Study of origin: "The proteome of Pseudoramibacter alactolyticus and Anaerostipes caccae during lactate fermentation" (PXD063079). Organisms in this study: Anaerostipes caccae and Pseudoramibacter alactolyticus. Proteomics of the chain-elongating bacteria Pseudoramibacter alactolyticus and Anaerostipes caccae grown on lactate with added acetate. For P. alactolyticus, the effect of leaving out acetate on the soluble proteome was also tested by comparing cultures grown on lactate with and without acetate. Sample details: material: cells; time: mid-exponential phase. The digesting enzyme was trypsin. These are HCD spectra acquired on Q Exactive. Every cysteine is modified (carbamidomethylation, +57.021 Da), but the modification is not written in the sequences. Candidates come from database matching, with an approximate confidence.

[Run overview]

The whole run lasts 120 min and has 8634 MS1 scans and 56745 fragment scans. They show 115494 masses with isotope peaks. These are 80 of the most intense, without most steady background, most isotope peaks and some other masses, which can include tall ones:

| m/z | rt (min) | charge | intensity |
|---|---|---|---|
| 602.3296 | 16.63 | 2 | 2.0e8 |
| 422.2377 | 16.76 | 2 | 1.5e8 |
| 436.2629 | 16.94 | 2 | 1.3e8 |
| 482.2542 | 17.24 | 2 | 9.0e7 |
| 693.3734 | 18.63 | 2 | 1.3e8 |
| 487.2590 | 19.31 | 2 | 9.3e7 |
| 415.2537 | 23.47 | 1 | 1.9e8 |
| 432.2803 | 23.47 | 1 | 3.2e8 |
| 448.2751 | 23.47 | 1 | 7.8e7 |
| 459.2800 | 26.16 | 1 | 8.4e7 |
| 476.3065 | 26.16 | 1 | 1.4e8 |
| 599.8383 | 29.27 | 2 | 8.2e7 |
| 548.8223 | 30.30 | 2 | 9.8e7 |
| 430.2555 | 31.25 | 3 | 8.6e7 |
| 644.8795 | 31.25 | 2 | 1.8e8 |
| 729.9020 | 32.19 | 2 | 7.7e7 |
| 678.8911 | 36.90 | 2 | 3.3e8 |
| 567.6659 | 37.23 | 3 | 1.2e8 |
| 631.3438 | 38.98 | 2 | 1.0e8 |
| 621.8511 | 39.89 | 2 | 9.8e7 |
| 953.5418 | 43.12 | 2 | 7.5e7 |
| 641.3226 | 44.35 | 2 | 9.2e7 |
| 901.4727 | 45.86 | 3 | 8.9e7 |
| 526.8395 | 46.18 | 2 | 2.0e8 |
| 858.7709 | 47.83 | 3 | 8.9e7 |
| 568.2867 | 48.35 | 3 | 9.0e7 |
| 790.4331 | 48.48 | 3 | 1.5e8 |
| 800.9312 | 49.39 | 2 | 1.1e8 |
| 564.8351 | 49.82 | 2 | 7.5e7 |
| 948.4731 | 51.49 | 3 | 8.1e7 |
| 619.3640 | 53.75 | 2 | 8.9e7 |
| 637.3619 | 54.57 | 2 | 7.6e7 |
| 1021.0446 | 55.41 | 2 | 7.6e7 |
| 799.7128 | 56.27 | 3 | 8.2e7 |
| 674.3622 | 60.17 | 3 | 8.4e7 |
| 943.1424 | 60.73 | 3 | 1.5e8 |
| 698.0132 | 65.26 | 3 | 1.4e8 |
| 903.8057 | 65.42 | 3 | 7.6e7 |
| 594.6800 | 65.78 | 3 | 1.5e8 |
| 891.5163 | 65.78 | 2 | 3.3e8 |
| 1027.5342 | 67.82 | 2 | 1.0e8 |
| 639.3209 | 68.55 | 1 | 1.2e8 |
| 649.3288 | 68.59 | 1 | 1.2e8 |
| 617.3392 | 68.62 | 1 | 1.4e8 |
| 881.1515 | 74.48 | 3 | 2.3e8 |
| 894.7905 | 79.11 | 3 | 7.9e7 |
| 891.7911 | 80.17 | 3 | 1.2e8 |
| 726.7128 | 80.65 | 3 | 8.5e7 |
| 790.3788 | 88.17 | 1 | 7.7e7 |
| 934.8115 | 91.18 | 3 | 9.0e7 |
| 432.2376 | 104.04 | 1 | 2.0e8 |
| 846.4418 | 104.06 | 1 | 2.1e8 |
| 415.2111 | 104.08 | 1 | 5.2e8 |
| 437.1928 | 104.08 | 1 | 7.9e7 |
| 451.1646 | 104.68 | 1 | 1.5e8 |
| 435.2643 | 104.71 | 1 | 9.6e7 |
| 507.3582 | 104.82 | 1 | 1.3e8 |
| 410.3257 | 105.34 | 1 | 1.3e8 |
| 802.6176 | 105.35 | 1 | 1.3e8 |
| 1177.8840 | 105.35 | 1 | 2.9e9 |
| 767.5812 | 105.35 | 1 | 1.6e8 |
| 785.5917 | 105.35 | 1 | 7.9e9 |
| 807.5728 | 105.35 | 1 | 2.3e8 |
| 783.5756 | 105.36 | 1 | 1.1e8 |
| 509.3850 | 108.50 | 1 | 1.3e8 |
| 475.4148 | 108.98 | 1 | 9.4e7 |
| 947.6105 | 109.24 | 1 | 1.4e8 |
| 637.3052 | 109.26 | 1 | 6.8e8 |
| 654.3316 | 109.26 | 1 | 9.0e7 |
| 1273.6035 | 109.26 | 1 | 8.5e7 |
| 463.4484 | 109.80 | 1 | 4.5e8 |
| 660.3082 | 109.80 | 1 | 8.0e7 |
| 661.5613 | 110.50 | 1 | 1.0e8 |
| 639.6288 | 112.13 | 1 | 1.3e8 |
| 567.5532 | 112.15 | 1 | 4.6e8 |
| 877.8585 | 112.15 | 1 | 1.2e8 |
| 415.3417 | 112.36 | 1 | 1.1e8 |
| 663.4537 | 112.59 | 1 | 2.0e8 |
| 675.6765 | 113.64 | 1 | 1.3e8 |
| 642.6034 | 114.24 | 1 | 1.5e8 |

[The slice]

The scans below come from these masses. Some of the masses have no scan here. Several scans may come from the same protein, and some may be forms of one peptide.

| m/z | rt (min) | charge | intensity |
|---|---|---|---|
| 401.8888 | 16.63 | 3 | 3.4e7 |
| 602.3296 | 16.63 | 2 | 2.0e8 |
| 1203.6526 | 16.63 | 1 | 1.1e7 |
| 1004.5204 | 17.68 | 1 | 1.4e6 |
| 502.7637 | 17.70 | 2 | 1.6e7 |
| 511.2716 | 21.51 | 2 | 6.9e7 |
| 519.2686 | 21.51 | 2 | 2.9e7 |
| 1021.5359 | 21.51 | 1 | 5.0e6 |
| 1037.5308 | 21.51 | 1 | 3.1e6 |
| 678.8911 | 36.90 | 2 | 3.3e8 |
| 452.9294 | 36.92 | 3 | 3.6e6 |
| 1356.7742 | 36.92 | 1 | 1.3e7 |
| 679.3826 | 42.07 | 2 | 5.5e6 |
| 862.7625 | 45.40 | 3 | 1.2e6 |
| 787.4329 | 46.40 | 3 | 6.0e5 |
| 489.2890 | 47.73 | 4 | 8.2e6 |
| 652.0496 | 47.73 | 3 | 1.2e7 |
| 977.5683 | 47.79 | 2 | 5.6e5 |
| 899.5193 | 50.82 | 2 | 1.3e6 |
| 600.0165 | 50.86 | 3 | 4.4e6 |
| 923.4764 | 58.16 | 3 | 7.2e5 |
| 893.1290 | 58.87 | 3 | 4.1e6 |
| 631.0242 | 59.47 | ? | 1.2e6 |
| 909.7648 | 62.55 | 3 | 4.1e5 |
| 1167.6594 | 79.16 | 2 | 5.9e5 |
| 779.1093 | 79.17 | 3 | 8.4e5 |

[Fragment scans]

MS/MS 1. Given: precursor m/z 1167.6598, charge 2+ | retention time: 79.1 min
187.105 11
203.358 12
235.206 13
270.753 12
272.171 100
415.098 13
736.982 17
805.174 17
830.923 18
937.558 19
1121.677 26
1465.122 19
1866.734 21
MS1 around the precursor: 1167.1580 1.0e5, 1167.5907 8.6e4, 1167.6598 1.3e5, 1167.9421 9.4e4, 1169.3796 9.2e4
Top hit: SLDVSILQENLLAPILGIGDPR isolated at M+1
P(correct): 0.60
From: DUF1015 domain-containing protein (HMP0721_1076, E6MGE3), if the peptide is right
Fragment assignments: 272.171 (y2) | 937.558 (y9) | 1121.677 (y11)

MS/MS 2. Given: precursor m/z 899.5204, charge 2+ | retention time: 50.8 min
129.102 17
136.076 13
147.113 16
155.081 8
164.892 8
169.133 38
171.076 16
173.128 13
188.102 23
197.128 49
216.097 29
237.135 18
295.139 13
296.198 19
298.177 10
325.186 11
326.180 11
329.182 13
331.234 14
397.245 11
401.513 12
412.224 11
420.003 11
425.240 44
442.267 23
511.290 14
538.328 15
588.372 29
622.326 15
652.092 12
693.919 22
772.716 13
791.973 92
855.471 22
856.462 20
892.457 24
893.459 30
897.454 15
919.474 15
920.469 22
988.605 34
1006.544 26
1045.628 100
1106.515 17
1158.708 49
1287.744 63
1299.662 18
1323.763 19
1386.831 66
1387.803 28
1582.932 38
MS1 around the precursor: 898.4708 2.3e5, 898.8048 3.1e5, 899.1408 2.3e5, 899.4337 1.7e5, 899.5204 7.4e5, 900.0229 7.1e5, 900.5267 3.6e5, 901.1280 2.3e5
Top hit: NTPVVELGSTVIKEAIK
P(correct): 0.99
From: Acetyl-CoA acetyltransferase (HMP0721_1667, E6MHW2)
Fragment assignments: 147.113 (y1) | 331.234 (y3) | 588.372 (y5) | 988.605 (y9) | 1045.628 (y10) | 1158.708 (y11) | 1287.744 (y12) | 1386.831 (y13) | 693.919 (y13^2) | 1582.932 (y15) | 791.973 (y15^2) | 216.097 (b2) | 412.224 (b4) | 511.290 (b5) | 897.454 (b9) | 129.102 (y1-H2O) | 442.267 (y4-H2O) | 295.139 (b3-H2O) | 622.326 (b6-H2O) | 188.102 (a2) | 169.133 (internal PV-CO) | 197.128 (internal PV) | 296.198 (internal PVV) | 298.177 (internal TPV) | 329.182 (internal KEA) | 397.245 (internal TPVV) | 425.240 (internal PVVE)

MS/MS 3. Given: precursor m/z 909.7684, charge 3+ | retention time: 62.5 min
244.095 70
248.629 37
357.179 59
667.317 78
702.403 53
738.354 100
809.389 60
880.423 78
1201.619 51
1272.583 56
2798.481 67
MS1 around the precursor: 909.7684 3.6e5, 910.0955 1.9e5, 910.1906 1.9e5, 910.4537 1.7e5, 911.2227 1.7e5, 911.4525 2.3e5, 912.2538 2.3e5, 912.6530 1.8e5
Top hit: N[Deamidated]GALLCVSPTEEIANEFAAAGAYSNR isolated at M+1
P(correct): 0.90
From: Aminotransferase, class I/II (HMP0721_0559, E6MEX6)
Fragment assignments: 667.317 (y6) | 738.354 (y7) | 809.389 (y8) | 880.423 (y9) | 244.095 (b3) | 357.179 (b4) | 1272.583 (b12)

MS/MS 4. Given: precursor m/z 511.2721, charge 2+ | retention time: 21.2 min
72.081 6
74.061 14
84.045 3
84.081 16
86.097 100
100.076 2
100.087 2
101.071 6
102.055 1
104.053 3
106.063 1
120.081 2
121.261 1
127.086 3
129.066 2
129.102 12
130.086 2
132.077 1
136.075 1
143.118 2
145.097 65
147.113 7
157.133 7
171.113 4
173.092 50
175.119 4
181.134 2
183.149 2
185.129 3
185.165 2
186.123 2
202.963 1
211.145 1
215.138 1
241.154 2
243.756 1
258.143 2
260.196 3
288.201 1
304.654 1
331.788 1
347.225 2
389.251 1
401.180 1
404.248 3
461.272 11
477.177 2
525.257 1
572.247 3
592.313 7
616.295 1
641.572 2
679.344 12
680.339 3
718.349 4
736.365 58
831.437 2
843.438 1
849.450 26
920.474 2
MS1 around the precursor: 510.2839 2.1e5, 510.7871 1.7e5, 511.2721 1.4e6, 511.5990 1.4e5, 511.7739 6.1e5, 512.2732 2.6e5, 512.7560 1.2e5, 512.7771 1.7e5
Top hit: TAIGSMGGSLK
P(correct): 0.99
From: Acetyl-CoA acetyltransferase (HMP0721_1667, E6MHW2)
Fragment assignments: 147.113 (y1) | 260.196 (y2) | 347.225 (y3) | 404.248 (y4) | 461.272 (y5) | 592.313 (y6) | 679.344 (y7) | 736.365 (y8) | 849.450 (y9) | 173.092 (b2) | 129.102 (y1-H2O) | 130.086 (y1-NH3) | 718.349 (y8-H2O) | 831.437 (y9-H2O) | 74.061 (a1) | 145.097 (a2) | 143.118 (internal IG-CO) | 157.133 (internal AI-CO) | 171.113 (internal IG) | 185.129 (internal AI) | 258.143 (internal IGS) | 84.081 (K-NH3 immonium) | 86.097 (L/I immonium) | 104.053 (M immonium)

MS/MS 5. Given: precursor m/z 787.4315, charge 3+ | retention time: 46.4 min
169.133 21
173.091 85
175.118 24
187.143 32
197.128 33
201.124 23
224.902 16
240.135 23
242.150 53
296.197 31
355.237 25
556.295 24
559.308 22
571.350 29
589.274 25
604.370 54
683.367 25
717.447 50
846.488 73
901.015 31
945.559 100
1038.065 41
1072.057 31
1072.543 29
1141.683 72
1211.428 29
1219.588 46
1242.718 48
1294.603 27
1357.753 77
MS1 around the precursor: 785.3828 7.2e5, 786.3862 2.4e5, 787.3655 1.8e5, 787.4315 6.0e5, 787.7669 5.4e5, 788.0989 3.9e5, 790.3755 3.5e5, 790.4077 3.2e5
Top hit: TAIGSMGGSLKN[Deamidated]TPVVELGSTVIK
P(correct): 0.85
From: Acetyl-CoA acetyltransferase (HMP0721_1667, E6MHW2)
Fragment assignments: 604.370 (y6) | 717.447 (y7) | 846.488 (y8) | 945.559 (y9) | 1141.683 (y11) | 571.350 (y11^2) | 1242.718 (y12) | 1357.753 (y13) | 1038.065 (y21^2) | 173.091 (b2) | 1219.588 (b13) | 169.133 (internal PV-CO) | 197.128 (internal PV) | 201.124 (internal SL) | 242.150 (internal AIG) | 296.197 (internal PVV)

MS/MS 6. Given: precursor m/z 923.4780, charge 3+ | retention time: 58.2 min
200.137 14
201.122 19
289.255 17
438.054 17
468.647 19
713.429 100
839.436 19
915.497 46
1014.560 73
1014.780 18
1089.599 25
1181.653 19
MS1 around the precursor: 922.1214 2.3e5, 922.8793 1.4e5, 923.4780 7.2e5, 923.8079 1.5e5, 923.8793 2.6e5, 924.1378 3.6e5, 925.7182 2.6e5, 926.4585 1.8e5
Top hit: GTWSNGTHVAQTTLANIVSDPTLLNR isolated at M+2
P(correct): 0.35
Other possibilities: GTWSN[Deamidated]GTHVAQTTLANIVSDPTLLNR isolated at M+1 0.20
The 1 Da shift has two readings: isotope or deamidation.
From: Aminotransferase, class I/II (HMP0721_0559, E6MEX6), if the peptide is right
Fragment assignments under the best match: 713.429 (y6) | 915.497 (y8) | 1014.560 (y9)

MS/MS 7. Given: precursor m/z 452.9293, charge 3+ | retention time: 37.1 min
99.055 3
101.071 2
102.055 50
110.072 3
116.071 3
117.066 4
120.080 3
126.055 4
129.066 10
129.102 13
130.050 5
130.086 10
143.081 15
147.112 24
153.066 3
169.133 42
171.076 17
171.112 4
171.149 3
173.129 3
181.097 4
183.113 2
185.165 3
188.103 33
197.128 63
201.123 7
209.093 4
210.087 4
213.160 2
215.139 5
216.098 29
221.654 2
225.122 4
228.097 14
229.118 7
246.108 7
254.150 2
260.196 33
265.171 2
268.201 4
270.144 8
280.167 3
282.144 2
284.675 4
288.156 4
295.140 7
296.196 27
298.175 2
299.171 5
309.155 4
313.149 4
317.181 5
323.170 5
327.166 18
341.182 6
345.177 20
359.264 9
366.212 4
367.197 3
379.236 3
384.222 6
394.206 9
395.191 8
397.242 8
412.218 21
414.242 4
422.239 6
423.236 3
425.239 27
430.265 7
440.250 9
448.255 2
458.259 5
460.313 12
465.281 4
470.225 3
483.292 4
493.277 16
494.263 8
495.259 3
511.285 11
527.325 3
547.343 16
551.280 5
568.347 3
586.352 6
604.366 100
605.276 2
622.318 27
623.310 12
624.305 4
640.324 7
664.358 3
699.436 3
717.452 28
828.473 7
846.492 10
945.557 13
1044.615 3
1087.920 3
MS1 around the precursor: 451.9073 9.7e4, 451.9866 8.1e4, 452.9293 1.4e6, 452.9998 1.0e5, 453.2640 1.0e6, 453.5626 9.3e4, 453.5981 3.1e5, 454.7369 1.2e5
Against scan 2, this peptide measures about 441.26 Da lighter. The peaks in common include scan 2's b2, b4, b5 and y1. Shifted by that mass: that scan's y9 to 547.343 (y5 here), y10 to 604.366 (y6 here), y11 to 717.452 (y7 here), y12 to 846.492 (y8 here), y13 to 945.557 (y9 here).
Top hit: NTPVVELGSTVIK
P(correct): 0.99
From: Acetyl-CoA acetyltransferase (HMP0721_1667, E6MHW2)
Fragment assignments: 147.112 (y1) | 260.196 (y2) | 359.264 (y3) | 460.313 (y4) | 547.343 (y5) | 604.366 (y6) | 717.452 (y7) | 846.492 (y8) | 945.557 (y9) | 1044.615 (y10) | 216.098 (b2) | 313.149 (b3) | 412.218 (b4) | 511.285 (b5) | 640.324 (b6) | 129.102 (y1-H2O) | 130.086 (y1-NH3) | 221.654 (y4-H2O^2) | 265.171 (y5-H2O^2) | 586.352 (y6-H2O) | 699.436 (y7-H2O) | 828.473 (y8-H2O) | 295.140 (b3-H2O) | 394.206 (b4-H2O) | 395.191 (b4-NH3) | 493.277 (b5-H2O) | 494.263 (b5-NH3) | 622.318 (b6-H2O) | 623.310 (b6-NH3) | 188.103 (a2) | 384.222 (a4) | 483.292 (a5) | 169.133 (internal PV-CO) | 171.112 (internal LG) | 173.129 (internal TV-CO) | 183.113 (internal TV-H2O) | 185.165 (internal VI-CO) | 197.128 (internal PV) | 201.123 (internal TV) | 213.160 (internal VI) | 228.097 (internal GST-H2O) | 229.118 (internal VE) | 246.108 (internal GST) | 270.144 (internal STV-H2O) | 288.156 (internal STV) | 296.196 (internal PVV) | 298.175 (internal TPV) | 345.177 (internal GSTV) | 397.242 (internal TPVV) | 425.239 (internal PVVE) | 102.055 (E immonium)

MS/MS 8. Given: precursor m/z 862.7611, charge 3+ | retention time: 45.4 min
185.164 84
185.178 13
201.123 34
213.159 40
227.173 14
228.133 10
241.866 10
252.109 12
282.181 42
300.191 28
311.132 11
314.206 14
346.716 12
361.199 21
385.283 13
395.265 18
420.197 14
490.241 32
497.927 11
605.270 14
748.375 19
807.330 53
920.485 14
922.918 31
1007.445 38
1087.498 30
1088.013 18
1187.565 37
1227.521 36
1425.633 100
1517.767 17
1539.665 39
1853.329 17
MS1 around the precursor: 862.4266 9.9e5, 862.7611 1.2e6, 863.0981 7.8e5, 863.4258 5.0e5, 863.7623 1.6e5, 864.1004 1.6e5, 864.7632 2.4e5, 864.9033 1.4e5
Top hit: VLSILN[Deamidated]TPAHNPTGYSISDDEWR
P(correct): 0.45
Other possibilities: VLSILNTPAHNPTGYSISDDEWR isolated at M+1 0.40
The 1 Da shift has two readings: isotope or deamidation.
From: Aminotransferase, class I/II (HMP0721_0559, E6MEX6)
Fragment assignments under the best match: 361.199 (y2) | 490.241 (y3) | 605.270 (y4) | 807.330 (y6) | 1007.445 (y8) | 1227.521 (y10) | 1425.633 (y12) | 1539.665 (y13) | 922.918 (y16^2) | 1087.498 (y19^2) | 1187.565 (y21^2) | 213.159 (b2) | 300.191 (b3) | 282.181 (b3-H2O) | 395.265 (b4-H2O) | 185.164 (a2) | 201.123 (internal LS) | 252.109 (internal HN) | 314.206 (internal LSI) | 420.197 (internal PAHN)

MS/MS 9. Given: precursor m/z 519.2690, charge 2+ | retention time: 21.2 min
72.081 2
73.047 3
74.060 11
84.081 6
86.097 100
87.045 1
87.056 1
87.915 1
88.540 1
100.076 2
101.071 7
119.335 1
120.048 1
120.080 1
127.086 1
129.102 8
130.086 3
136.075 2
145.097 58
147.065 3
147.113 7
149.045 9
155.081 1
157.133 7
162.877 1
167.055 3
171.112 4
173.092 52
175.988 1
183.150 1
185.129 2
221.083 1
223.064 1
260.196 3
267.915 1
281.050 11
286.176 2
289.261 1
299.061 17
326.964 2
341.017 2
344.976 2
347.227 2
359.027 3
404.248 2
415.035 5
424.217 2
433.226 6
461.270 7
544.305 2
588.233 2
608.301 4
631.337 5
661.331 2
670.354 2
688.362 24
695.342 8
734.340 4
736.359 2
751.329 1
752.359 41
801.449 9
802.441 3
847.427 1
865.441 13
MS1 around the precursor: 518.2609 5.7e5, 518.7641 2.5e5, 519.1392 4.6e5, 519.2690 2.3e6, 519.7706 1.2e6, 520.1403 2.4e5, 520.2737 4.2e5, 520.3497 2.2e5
Against scan 4, this peptide measures about 15.99 Da heavier. Shared peaks include scan 4's b2, y1, y2, y3, y4 and y5. Shifted by that mass: that scan's y6 to 608.301, y7 to 695.342, y8 to 752.359, y9 to 865.441.
Top hit: TAIGSM[Oxidation]GGSLK
P(correct): 0.99
From: Acetyl-CoA acetyltransferase (HMP0721_1667, E6MHW2)
Fragment assignments: 147.113 (y1) | 260.196 (y2) | 347.227 (y3) | 404.248 (y4) | 461.270 (y5) | 608.301 (y6) | 695.342 (y7) | 752.359 (y8) | 865.441 (y9) | 433.226 (y9^2) | 173.092 (b2) | 286.176 (b3) | 129.102 (y1-H2O) | 130.086 (y1-NH3) | 544.305 (y6-CH4SO) | 631.337 (y7-CH4SO) | 688.362 (y8-CH4SO) | 734.340 (y8-H2O) | 801.449 (y9-CH4SO) | 847.427 (y9-H2O) | 424.217 (y9-H2O^2) | 155.081 (b2-H2O) | 74.060 (a1) | 145.097 (a2) | 157.133 (internal AI-CO) | 171.112 (internal IG) | 185.129 (internal AI) | 84.081 (K-NH3 immonium) | 86.097 (L/I immonium)

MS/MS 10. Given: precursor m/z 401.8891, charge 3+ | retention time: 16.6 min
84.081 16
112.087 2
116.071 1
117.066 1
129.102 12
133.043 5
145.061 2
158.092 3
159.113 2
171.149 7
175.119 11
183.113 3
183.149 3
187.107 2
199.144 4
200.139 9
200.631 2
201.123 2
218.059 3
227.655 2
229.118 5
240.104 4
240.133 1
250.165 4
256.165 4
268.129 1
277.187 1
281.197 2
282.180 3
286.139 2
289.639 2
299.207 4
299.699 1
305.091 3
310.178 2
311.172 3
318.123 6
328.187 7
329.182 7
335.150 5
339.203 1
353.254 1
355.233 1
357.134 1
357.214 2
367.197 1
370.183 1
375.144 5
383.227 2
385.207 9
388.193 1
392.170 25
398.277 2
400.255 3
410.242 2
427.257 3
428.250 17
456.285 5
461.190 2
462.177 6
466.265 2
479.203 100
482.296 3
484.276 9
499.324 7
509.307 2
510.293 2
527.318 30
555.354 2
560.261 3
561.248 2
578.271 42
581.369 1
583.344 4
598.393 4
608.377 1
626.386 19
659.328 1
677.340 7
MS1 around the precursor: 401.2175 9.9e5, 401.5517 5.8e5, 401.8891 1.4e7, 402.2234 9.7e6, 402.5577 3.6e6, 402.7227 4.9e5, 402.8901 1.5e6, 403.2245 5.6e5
Top hit: AKEVVVVSGCR
P(correct): 0.99
From: Acetyl-CoA acetyltransferase (HMP0721_1667, E6MHW2)
Fragment assignments: 175.119 (y1) | 335.150 (y2) | 392.170 (y3) | 479.203 (y4) | 240.104 (y4^2) | 578.271 (y5) | 289.639 (y5^2) | 677.340 (y6) | 200.139 (b2) | 329.182 (b3) | 428.250 (b4) | 527.318 (b5) | 626.386 (b6) | 158.092 (y1-NH3) | 318.123 (y2-NH3) | 375.144 (y3-NH3) | 461.190 (y4-H2O) | 462.177 (y4-NH3) | 560.261 (y5-H2O) | 561.248 (y5-NH3) | 659.328 (y6-H2O) | 183.113 (b2-NH3) | 311.172 (b3-H2O) | 410.242 (b4-H2O) | 509.307 (b5-H2O) | 510.293 (b5-NH3) | 608.377 (b6-H2O) | 400.255 (a4) | 499.324 (a5) | 598.393 (a6) | 117.066 (internal SG-CO) | 145.061 (internal SG) | 159.113 (internal VS-CO) | 171.149 (internal VV-CO) | 187.107 (internal VS) | 199.144 (internal VV) | 201.123 (internal EV-CO) | 218.059 (internal GC) | 229.118 (internal EV) | 305.091 (internal SGC) | 310.178 (internal EVV-H2O) | 328.187 (internal EVV) | 339.203 (internal KEV-H2O) | 357.214 (internal KEV) | 427.257 (internal EVVV) | 456.285 (internal KEVV) | 84.081 (K-NH3 immonium) | 112.087 (R-NH3 immonium) | 133.043 (C(cam) immonium)

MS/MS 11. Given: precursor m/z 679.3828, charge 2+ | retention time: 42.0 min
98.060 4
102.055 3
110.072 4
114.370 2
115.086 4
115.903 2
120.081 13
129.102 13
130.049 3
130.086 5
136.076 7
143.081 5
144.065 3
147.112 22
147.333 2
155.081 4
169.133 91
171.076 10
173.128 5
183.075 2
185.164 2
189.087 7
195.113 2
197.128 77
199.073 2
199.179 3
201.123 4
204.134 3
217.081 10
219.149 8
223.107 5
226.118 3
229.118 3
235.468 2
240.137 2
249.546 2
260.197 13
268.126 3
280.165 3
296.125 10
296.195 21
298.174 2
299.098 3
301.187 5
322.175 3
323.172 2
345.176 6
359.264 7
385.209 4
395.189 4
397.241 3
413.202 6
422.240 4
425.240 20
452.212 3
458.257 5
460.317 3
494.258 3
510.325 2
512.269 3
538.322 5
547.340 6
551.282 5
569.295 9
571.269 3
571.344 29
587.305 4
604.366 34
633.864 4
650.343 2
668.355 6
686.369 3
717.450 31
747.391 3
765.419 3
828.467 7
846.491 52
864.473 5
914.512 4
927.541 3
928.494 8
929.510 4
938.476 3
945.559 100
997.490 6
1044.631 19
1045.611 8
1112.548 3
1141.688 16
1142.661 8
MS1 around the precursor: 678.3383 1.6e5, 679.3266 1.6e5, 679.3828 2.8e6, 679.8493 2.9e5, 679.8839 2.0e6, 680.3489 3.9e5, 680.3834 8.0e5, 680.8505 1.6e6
Against scan 7, this peptide measures about 0.98 Da heavier. Shared peaks include scan 7's y3, y4, y5, y6, y7, y8, y9 and y10. Moved by the same mass: that scan's b2 to 217.081, b4 to 413.202, b5 to 512.269.
Top hit: N[Deamidated]TPVVELGSTVIK
P(correct): 0.98
From: Acetyl-CoA acetyltransferase (HMP0721_1667, E6MHW2)
Fragment assignments: 147.112 (y1) | 260.197 (y2) | 359.264 (y3) | 460.317 (y4) | 547.340 (y5) | 604.366 (y6) | 717.450 (y7) | 846.491 (y8) | 945.559 (y9) | 1044.631 (y10) | 1141.688 (y11) | 571.344 (y11^2) | 217.081 (b2) | 413.202 (b4) | 512.269 (b5) | 129.102 (y1-H2O) | 130.086 (y1-NH3) | 927.541 (y9-H2O) | 199.073 (b2-H2O) | 296.125 (b3-H2O) | 395.189 (b4-H2O) | 494.258 (b5-H2O) | 189.087 (a2) | 385.209 (a4) | 169.133 (internal PV-CO) | 173.128 (internal TV-CO) | 197.128 (internal PV) | 201.123 (internal TV) | 229.118 (internal VE) | 280.165 (internal TPV-H2O) | 296.195 (internal PVV) | 298.174 (internal TPV) | 345.176 (internal GSTV) | 397.241 (internal TPVV) | 425.240 (internal PVVE) | 538.322 (internal PVVEL) | 102.055 (E immonium)

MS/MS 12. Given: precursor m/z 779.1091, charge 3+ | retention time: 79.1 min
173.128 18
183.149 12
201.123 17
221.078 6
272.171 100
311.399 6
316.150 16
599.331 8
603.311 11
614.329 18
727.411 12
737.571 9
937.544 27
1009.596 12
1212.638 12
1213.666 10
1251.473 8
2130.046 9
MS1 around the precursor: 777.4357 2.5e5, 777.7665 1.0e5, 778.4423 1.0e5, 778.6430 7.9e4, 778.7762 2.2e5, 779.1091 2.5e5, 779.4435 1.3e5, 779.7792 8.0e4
Top hit: SLDVSILQENLLAPILGIGDPR isolated at M+2
P(correct): 0.90
From: DUF1015 domain-containing protein (HMP0721_1076, E6MGE3)
Fragment assignments: 272.171 (y2) | 614.329 (y6) | 727.411 (y7) | 937.544 (y9) | 1009.596 (y19^2) | 201.123 (b2) | 316.150 (b3) | 1212.638 (b11) | 173.128 (a2)

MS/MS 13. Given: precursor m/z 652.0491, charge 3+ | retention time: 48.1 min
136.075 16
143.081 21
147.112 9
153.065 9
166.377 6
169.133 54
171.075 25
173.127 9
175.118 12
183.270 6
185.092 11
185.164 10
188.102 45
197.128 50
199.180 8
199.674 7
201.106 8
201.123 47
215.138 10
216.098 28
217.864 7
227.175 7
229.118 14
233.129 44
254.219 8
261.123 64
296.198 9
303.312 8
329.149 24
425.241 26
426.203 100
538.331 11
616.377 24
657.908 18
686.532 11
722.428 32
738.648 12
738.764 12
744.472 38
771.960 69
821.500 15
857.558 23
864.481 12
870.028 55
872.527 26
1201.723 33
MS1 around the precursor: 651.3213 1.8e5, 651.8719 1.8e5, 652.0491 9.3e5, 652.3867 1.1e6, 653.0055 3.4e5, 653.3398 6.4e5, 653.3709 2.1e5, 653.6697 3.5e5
Compared with scan 2, this peptide measures about 156.10 Da heavier. Shared peaks include that scan's b2. Moved by the same mass, divided by the ion's charge: that scan's y5 to 744.472 (y6 here), y10 to 1201.723 (y11 here), y13^2 to 771.960 (y14^2 here), y15^2 to 870.028 (y16^2 here).
Top hit: NTPVVELGSTVIKEAIKR
P(correct): 0.99
From: Acetyl-CoA acetyltransferase (HMP0721_1667, E6MHW2)
Fragment assignments: 175.118 (y1) | 616.377 (y5) | 744.472 (y6) | 857.558 (y7) | 1201.723 (y11) | 657.908 (y12^2) | 722.428 (y13^2) | 771.960 (y14^2) | 821.500 (y15^2) | 870.028 (y16^2) | 216.098 (b2) | 188.102 (a2) | 296.198 (internal PVV) | 425.241 (internal PVVE)

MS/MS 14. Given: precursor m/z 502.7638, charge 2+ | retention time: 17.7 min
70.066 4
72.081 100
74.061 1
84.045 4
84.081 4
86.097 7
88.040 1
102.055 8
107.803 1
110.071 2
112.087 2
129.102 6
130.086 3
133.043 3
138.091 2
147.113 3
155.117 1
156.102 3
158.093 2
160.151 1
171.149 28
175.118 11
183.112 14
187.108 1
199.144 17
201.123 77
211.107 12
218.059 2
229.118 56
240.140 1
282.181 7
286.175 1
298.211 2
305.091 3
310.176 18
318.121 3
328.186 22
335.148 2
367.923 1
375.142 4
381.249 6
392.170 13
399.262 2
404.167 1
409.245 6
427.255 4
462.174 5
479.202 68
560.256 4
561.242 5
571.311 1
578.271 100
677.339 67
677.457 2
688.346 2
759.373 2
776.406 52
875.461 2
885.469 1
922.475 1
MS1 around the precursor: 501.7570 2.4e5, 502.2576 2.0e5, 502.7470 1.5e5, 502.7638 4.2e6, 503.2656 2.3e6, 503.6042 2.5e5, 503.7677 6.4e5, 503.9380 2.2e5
Compared with scan 10, this peptide measures about 199.13 Da lighter. Shared peaks include scan 10's y1, y2, y3, y4, y5 and y6. Moved by the same mass: that scan's b4 to 229.118 (b2 here), b5 to 328.186 (b3 here), b6 to 427.255 (b4 here).
Top hit: EVVVVSGCR
P(correct): 0.99
From: Acetyl-CoA acetyltransferase (HMP0721_1667, E6MHW2)
Fragment assignments: 175.118 (y1) | 335.148 (y2) | 392.170 (y3) | 479.202 (y4) | 578.271 (y5) | 677.339 (y6) | 776.406 (y7) | 229.118 (b2) | 328.186 (b3) | 427.255 (b4) | 158.093 (y1-NH3) | 318.121 (y2-NH3) | 375.142 (y3-NH3) | 462.174 (y4-NH3) | 560.256 (y5-H2O) | 561.242 (y5-NH3) | 211.107 (b2-H2O) | 310.176 (b3-H2O) | 409.245 (b4-H2O) | 102.055 (a1) | 201.123 (a2) | 399.262 (a4) | 171.149 (internal VV-CO) | 187.108 (internal VS) | 199.144 (internal VV) | 218.059 (internal GC) | 286.175 (internal VVS) | 298.211 (internal VVV) | 305.091 (internal SGC) | 72.081 (V immonium) | 84.045 (E-H2O immonium) | 112.087 (R-NH3 immonium) | 133.043 (C(cam) immonium)

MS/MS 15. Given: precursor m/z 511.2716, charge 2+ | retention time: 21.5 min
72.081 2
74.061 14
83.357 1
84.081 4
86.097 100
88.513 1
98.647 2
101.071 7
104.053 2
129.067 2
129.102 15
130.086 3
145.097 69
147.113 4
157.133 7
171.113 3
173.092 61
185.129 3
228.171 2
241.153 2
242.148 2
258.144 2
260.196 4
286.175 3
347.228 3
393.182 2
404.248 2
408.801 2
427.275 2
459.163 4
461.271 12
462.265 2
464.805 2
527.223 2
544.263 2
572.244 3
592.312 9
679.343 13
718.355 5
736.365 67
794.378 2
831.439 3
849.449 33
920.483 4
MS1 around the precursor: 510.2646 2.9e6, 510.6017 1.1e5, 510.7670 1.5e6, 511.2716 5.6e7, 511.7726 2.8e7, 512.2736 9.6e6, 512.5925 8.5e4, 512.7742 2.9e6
Same precursor as scan 4 and at about the same time. The peaks in common include that scan's y2, y3, y4, y5, y6, y7, y8 and y9.
Top hit: TAIGSMGGSLK
P(correct): 0.99
From: Acetyl-CoA acetyltransferase (HMP0721_1667, E6MHW2)
Fragment assignments: 147.113 (y1) | 260.196 (y2) | 347.228 (y3) | 404.248 (y4) | 461.271 (y5) | 592.312 (y6) | 679.343 (y7) | 736.365 (y8) | 849.449 (y9) | 920.483 (y10) | 173.092 (b2) | 286.175 (b3) | 129.102 (y1-H2O) | 130.086 (y1-NH3) | 718.355 (y8-H2O) | 831.439 (y9-H2O) | 74.061 (a1) | 145.097 (a2) | 157.133 (internal AI-CO) | 171.113 (internal IG) | 185.129 (internal AI) | 242.148 (internal AIG) | 258.144 (internal IGS) | 84.081 (K-NH3 immonium) | 86.097 (L/I immonium) | 104.053 (M immonium)

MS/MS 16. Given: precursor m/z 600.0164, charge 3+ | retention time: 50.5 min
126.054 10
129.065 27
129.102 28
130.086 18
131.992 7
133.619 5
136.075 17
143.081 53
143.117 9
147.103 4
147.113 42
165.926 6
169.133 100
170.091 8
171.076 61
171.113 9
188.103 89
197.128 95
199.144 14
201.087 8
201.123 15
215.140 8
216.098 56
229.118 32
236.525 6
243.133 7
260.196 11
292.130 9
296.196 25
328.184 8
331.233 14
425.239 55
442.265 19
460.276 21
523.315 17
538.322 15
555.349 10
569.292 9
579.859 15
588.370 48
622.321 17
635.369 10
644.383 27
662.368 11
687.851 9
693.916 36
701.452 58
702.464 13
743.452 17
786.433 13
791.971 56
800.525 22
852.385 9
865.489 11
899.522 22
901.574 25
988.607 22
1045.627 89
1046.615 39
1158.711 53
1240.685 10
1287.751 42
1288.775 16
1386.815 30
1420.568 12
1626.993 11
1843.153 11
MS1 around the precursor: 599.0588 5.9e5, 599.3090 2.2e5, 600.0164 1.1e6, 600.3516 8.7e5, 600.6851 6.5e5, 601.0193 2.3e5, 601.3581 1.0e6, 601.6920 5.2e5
The same neutral mass as scan 2, at another charge and at about the same time. Shared peaks include scan 2's y5, y9, y10, y11, y12, y13, y13^2 and y15^2.
Top hit: NTPVVELGSTVIKEAIK
P(correct): 0.99
From: Acetyl-CoA acetyltransferase (HMP0721_1667, E6MHW2)
Fragment assignments: 147.113 (y1) | 260.196 (y2) | 331.233 (y3) | 460.276 (y4) | 588.370 (y5) | 701.452 (y6) | 800.525 (y7) | 901.574 (y8) | 988.607 (y9) | 1045.627 (y10) | 523.315 (y10^2) | 1158.711 (y11) | 579.859 (y11^2) | 1287.751 (y12) | 644.383 (y12^2) | 1386.815 (y13) | 693.916 (y13^2) | 743.452 (y14^2) | 791.971 (y15^2) | 216.098 (b2) | 129.102 (y1-H2O) | 130.086 (y1-NH3) | 442.265 (y4-H2O) | 635.369 (y12-H2O^2) | 622.321 (b6-H2O) | 188.103 (a2) | 899.522 (precursor^2) | 143.117 (internal LG-CO) | 169.133 (internal PV-CO) | 171.113 (internal LG) | 197.128 (internal PV) | 199.144 (internal VV) | 201.087 (internal EA) | 201.123 (internal TV) | 215.140 (internal EL-CO) | 229.118 (internal VE) | 243.133 (internal EL) | 296.196 (internal PVV) | 328.184 (internal VVE) | 425.239 (internal PVVE) | 538.322 (internal PVVEL)

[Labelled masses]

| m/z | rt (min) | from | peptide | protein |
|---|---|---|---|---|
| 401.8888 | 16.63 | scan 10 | AKEVVVVSGCR | Acetyl-CoA acetyltransferase (E6MHW2) |
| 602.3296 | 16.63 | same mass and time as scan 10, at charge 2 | AKEVVVVSGCR | Acetyl-CoA acetyltransferase (E6MHW2) |
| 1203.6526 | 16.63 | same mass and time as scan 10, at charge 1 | AKEVVVVSGCR | Acetyl-CoA acetyltransferase (E6MHW2) |
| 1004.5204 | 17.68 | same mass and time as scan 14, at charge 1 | EVVVVSGCR | Acetyl-CoA acetyltransferase (E6MHW2) |
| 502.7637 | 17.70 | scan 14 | EVVVVSGCR | Acetyl-CoA acetyltransferase (E6MHW2) |
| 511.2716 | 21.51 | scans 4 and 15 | TAIGSMGGSLK | Acetyl-CoA acetyltransferase (E6MHW2) |
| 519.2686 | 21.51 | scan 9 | TAIGSM[Oxidation]GGSLK | Acetyl-CoA acetyltransferase (E6MHW2) |
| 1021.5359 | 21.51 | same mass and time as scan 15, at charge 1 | TAIGSMGGSLK | Acetyl-CoA acetyltransferase (E6MHW2) |
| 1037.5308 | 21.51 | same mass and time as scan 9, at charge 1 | TAIGSM[Oxidation]GGSLK | Acetyl-CoA acetyltransferase (E6MHW2) |
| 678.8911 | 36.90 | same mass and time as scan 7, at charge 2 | NTPVVELGSTVIK | Acetyl-CoA acetyltransferase (E6MHW2) |
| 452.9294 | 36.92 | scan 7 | NTPVVELGSTVIK | Acetyl-CoA acetyltransferase (E6MHW2) |
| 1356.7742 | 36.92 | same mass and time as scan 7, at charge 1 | NTPVVELGSTVIK | Acetyl-CoA acetyltransferase (E6MHW2) |
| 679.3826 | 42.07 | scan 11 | N[Deamidated]TPVVELGSTVIK | Acetyl-CoA acetyltransferase (E6MHW2) |
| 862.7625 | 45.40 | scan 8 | VLSILN[Deamidated]TPAHNPTGYSISDDEWR (uncertain) | Aminotransferase, class I/II (E6MEX6) |
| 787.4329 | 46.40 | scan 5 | TAIGSMGGSLKN[Deamidated]TPVVELGSTVIK | Acetyl-CoA acetyltransferase (E6MHW2) |
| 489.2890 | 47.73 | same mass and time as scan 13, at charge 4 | NTPVVELGSTVIKEAIKR | Acetyl-CoA acetyltransferase (E6MHW2) |
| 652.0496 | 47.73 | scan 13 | NTPVVELGSTVIKEAIKR | Acetyl-CoA acetyltransferase (E6MHW2) |
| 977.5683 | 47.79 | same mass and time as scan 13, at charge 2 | NTPVVELGSTVIKEAIKR | Acetyl-CoA acetyltransferase (E6MHW2) |
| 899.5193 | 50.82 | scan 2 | NTPVVELGSTVIKEAIK | Acetyl-CoA acetyltransferase (E6MHW2) |
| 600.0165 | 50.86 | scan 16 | NTPVVELGSTVIKEAIK | Acetyl-CoA acetyltransferase (E6MHW2) |
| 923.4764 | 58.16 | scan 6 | GTWSNGTHVAQTTLANIVSDPTLLNR isolated at M+2 (only a guess) | Aminotransferase, class I/II (E6MEX6), if the peptide is right |
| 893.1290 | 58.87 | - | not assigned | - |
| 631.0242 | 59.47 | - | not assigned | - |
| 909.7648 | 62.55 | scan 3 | N[Deamidated]GALLCVSPTEEIANEFAAAGAYSNR isolated at M+1 | Aminotransferase, class I/II (E6MEX6) |
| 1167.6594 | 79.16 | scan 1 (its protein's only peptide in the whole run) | SLDVSILQENLLAPILGIGDPR isolated at M+1 (uncertain) | DUF1015 domain-containing protein (E6MGE3), if the peptide is right (rests on one peptide) |
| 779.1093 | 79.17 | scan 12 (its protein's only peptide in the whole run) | SLDVSILQENLLAPILGIGDPR isolated at M+2 | DUF1015 domain-containing protein (E6MGE3) (rests on one peptide) |

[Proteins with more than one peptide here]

- Scans 2, 4, 5, 7, 9, 10, 11, 13, 14, 15 and 16: 7 peptides of Acetyl-CoA acetyltransferase (HMP0721_1667, E6MHW2). These scans cover residues 7-46 of its 399 residues.
- Scans 3 and 8: 2 peptides of Aminotransferase, class I/II (HMP0721_0559, E6MEX6). These scans cover residues 183-205 and 274-299 of its 420 residues. Scan 6 may belong here too.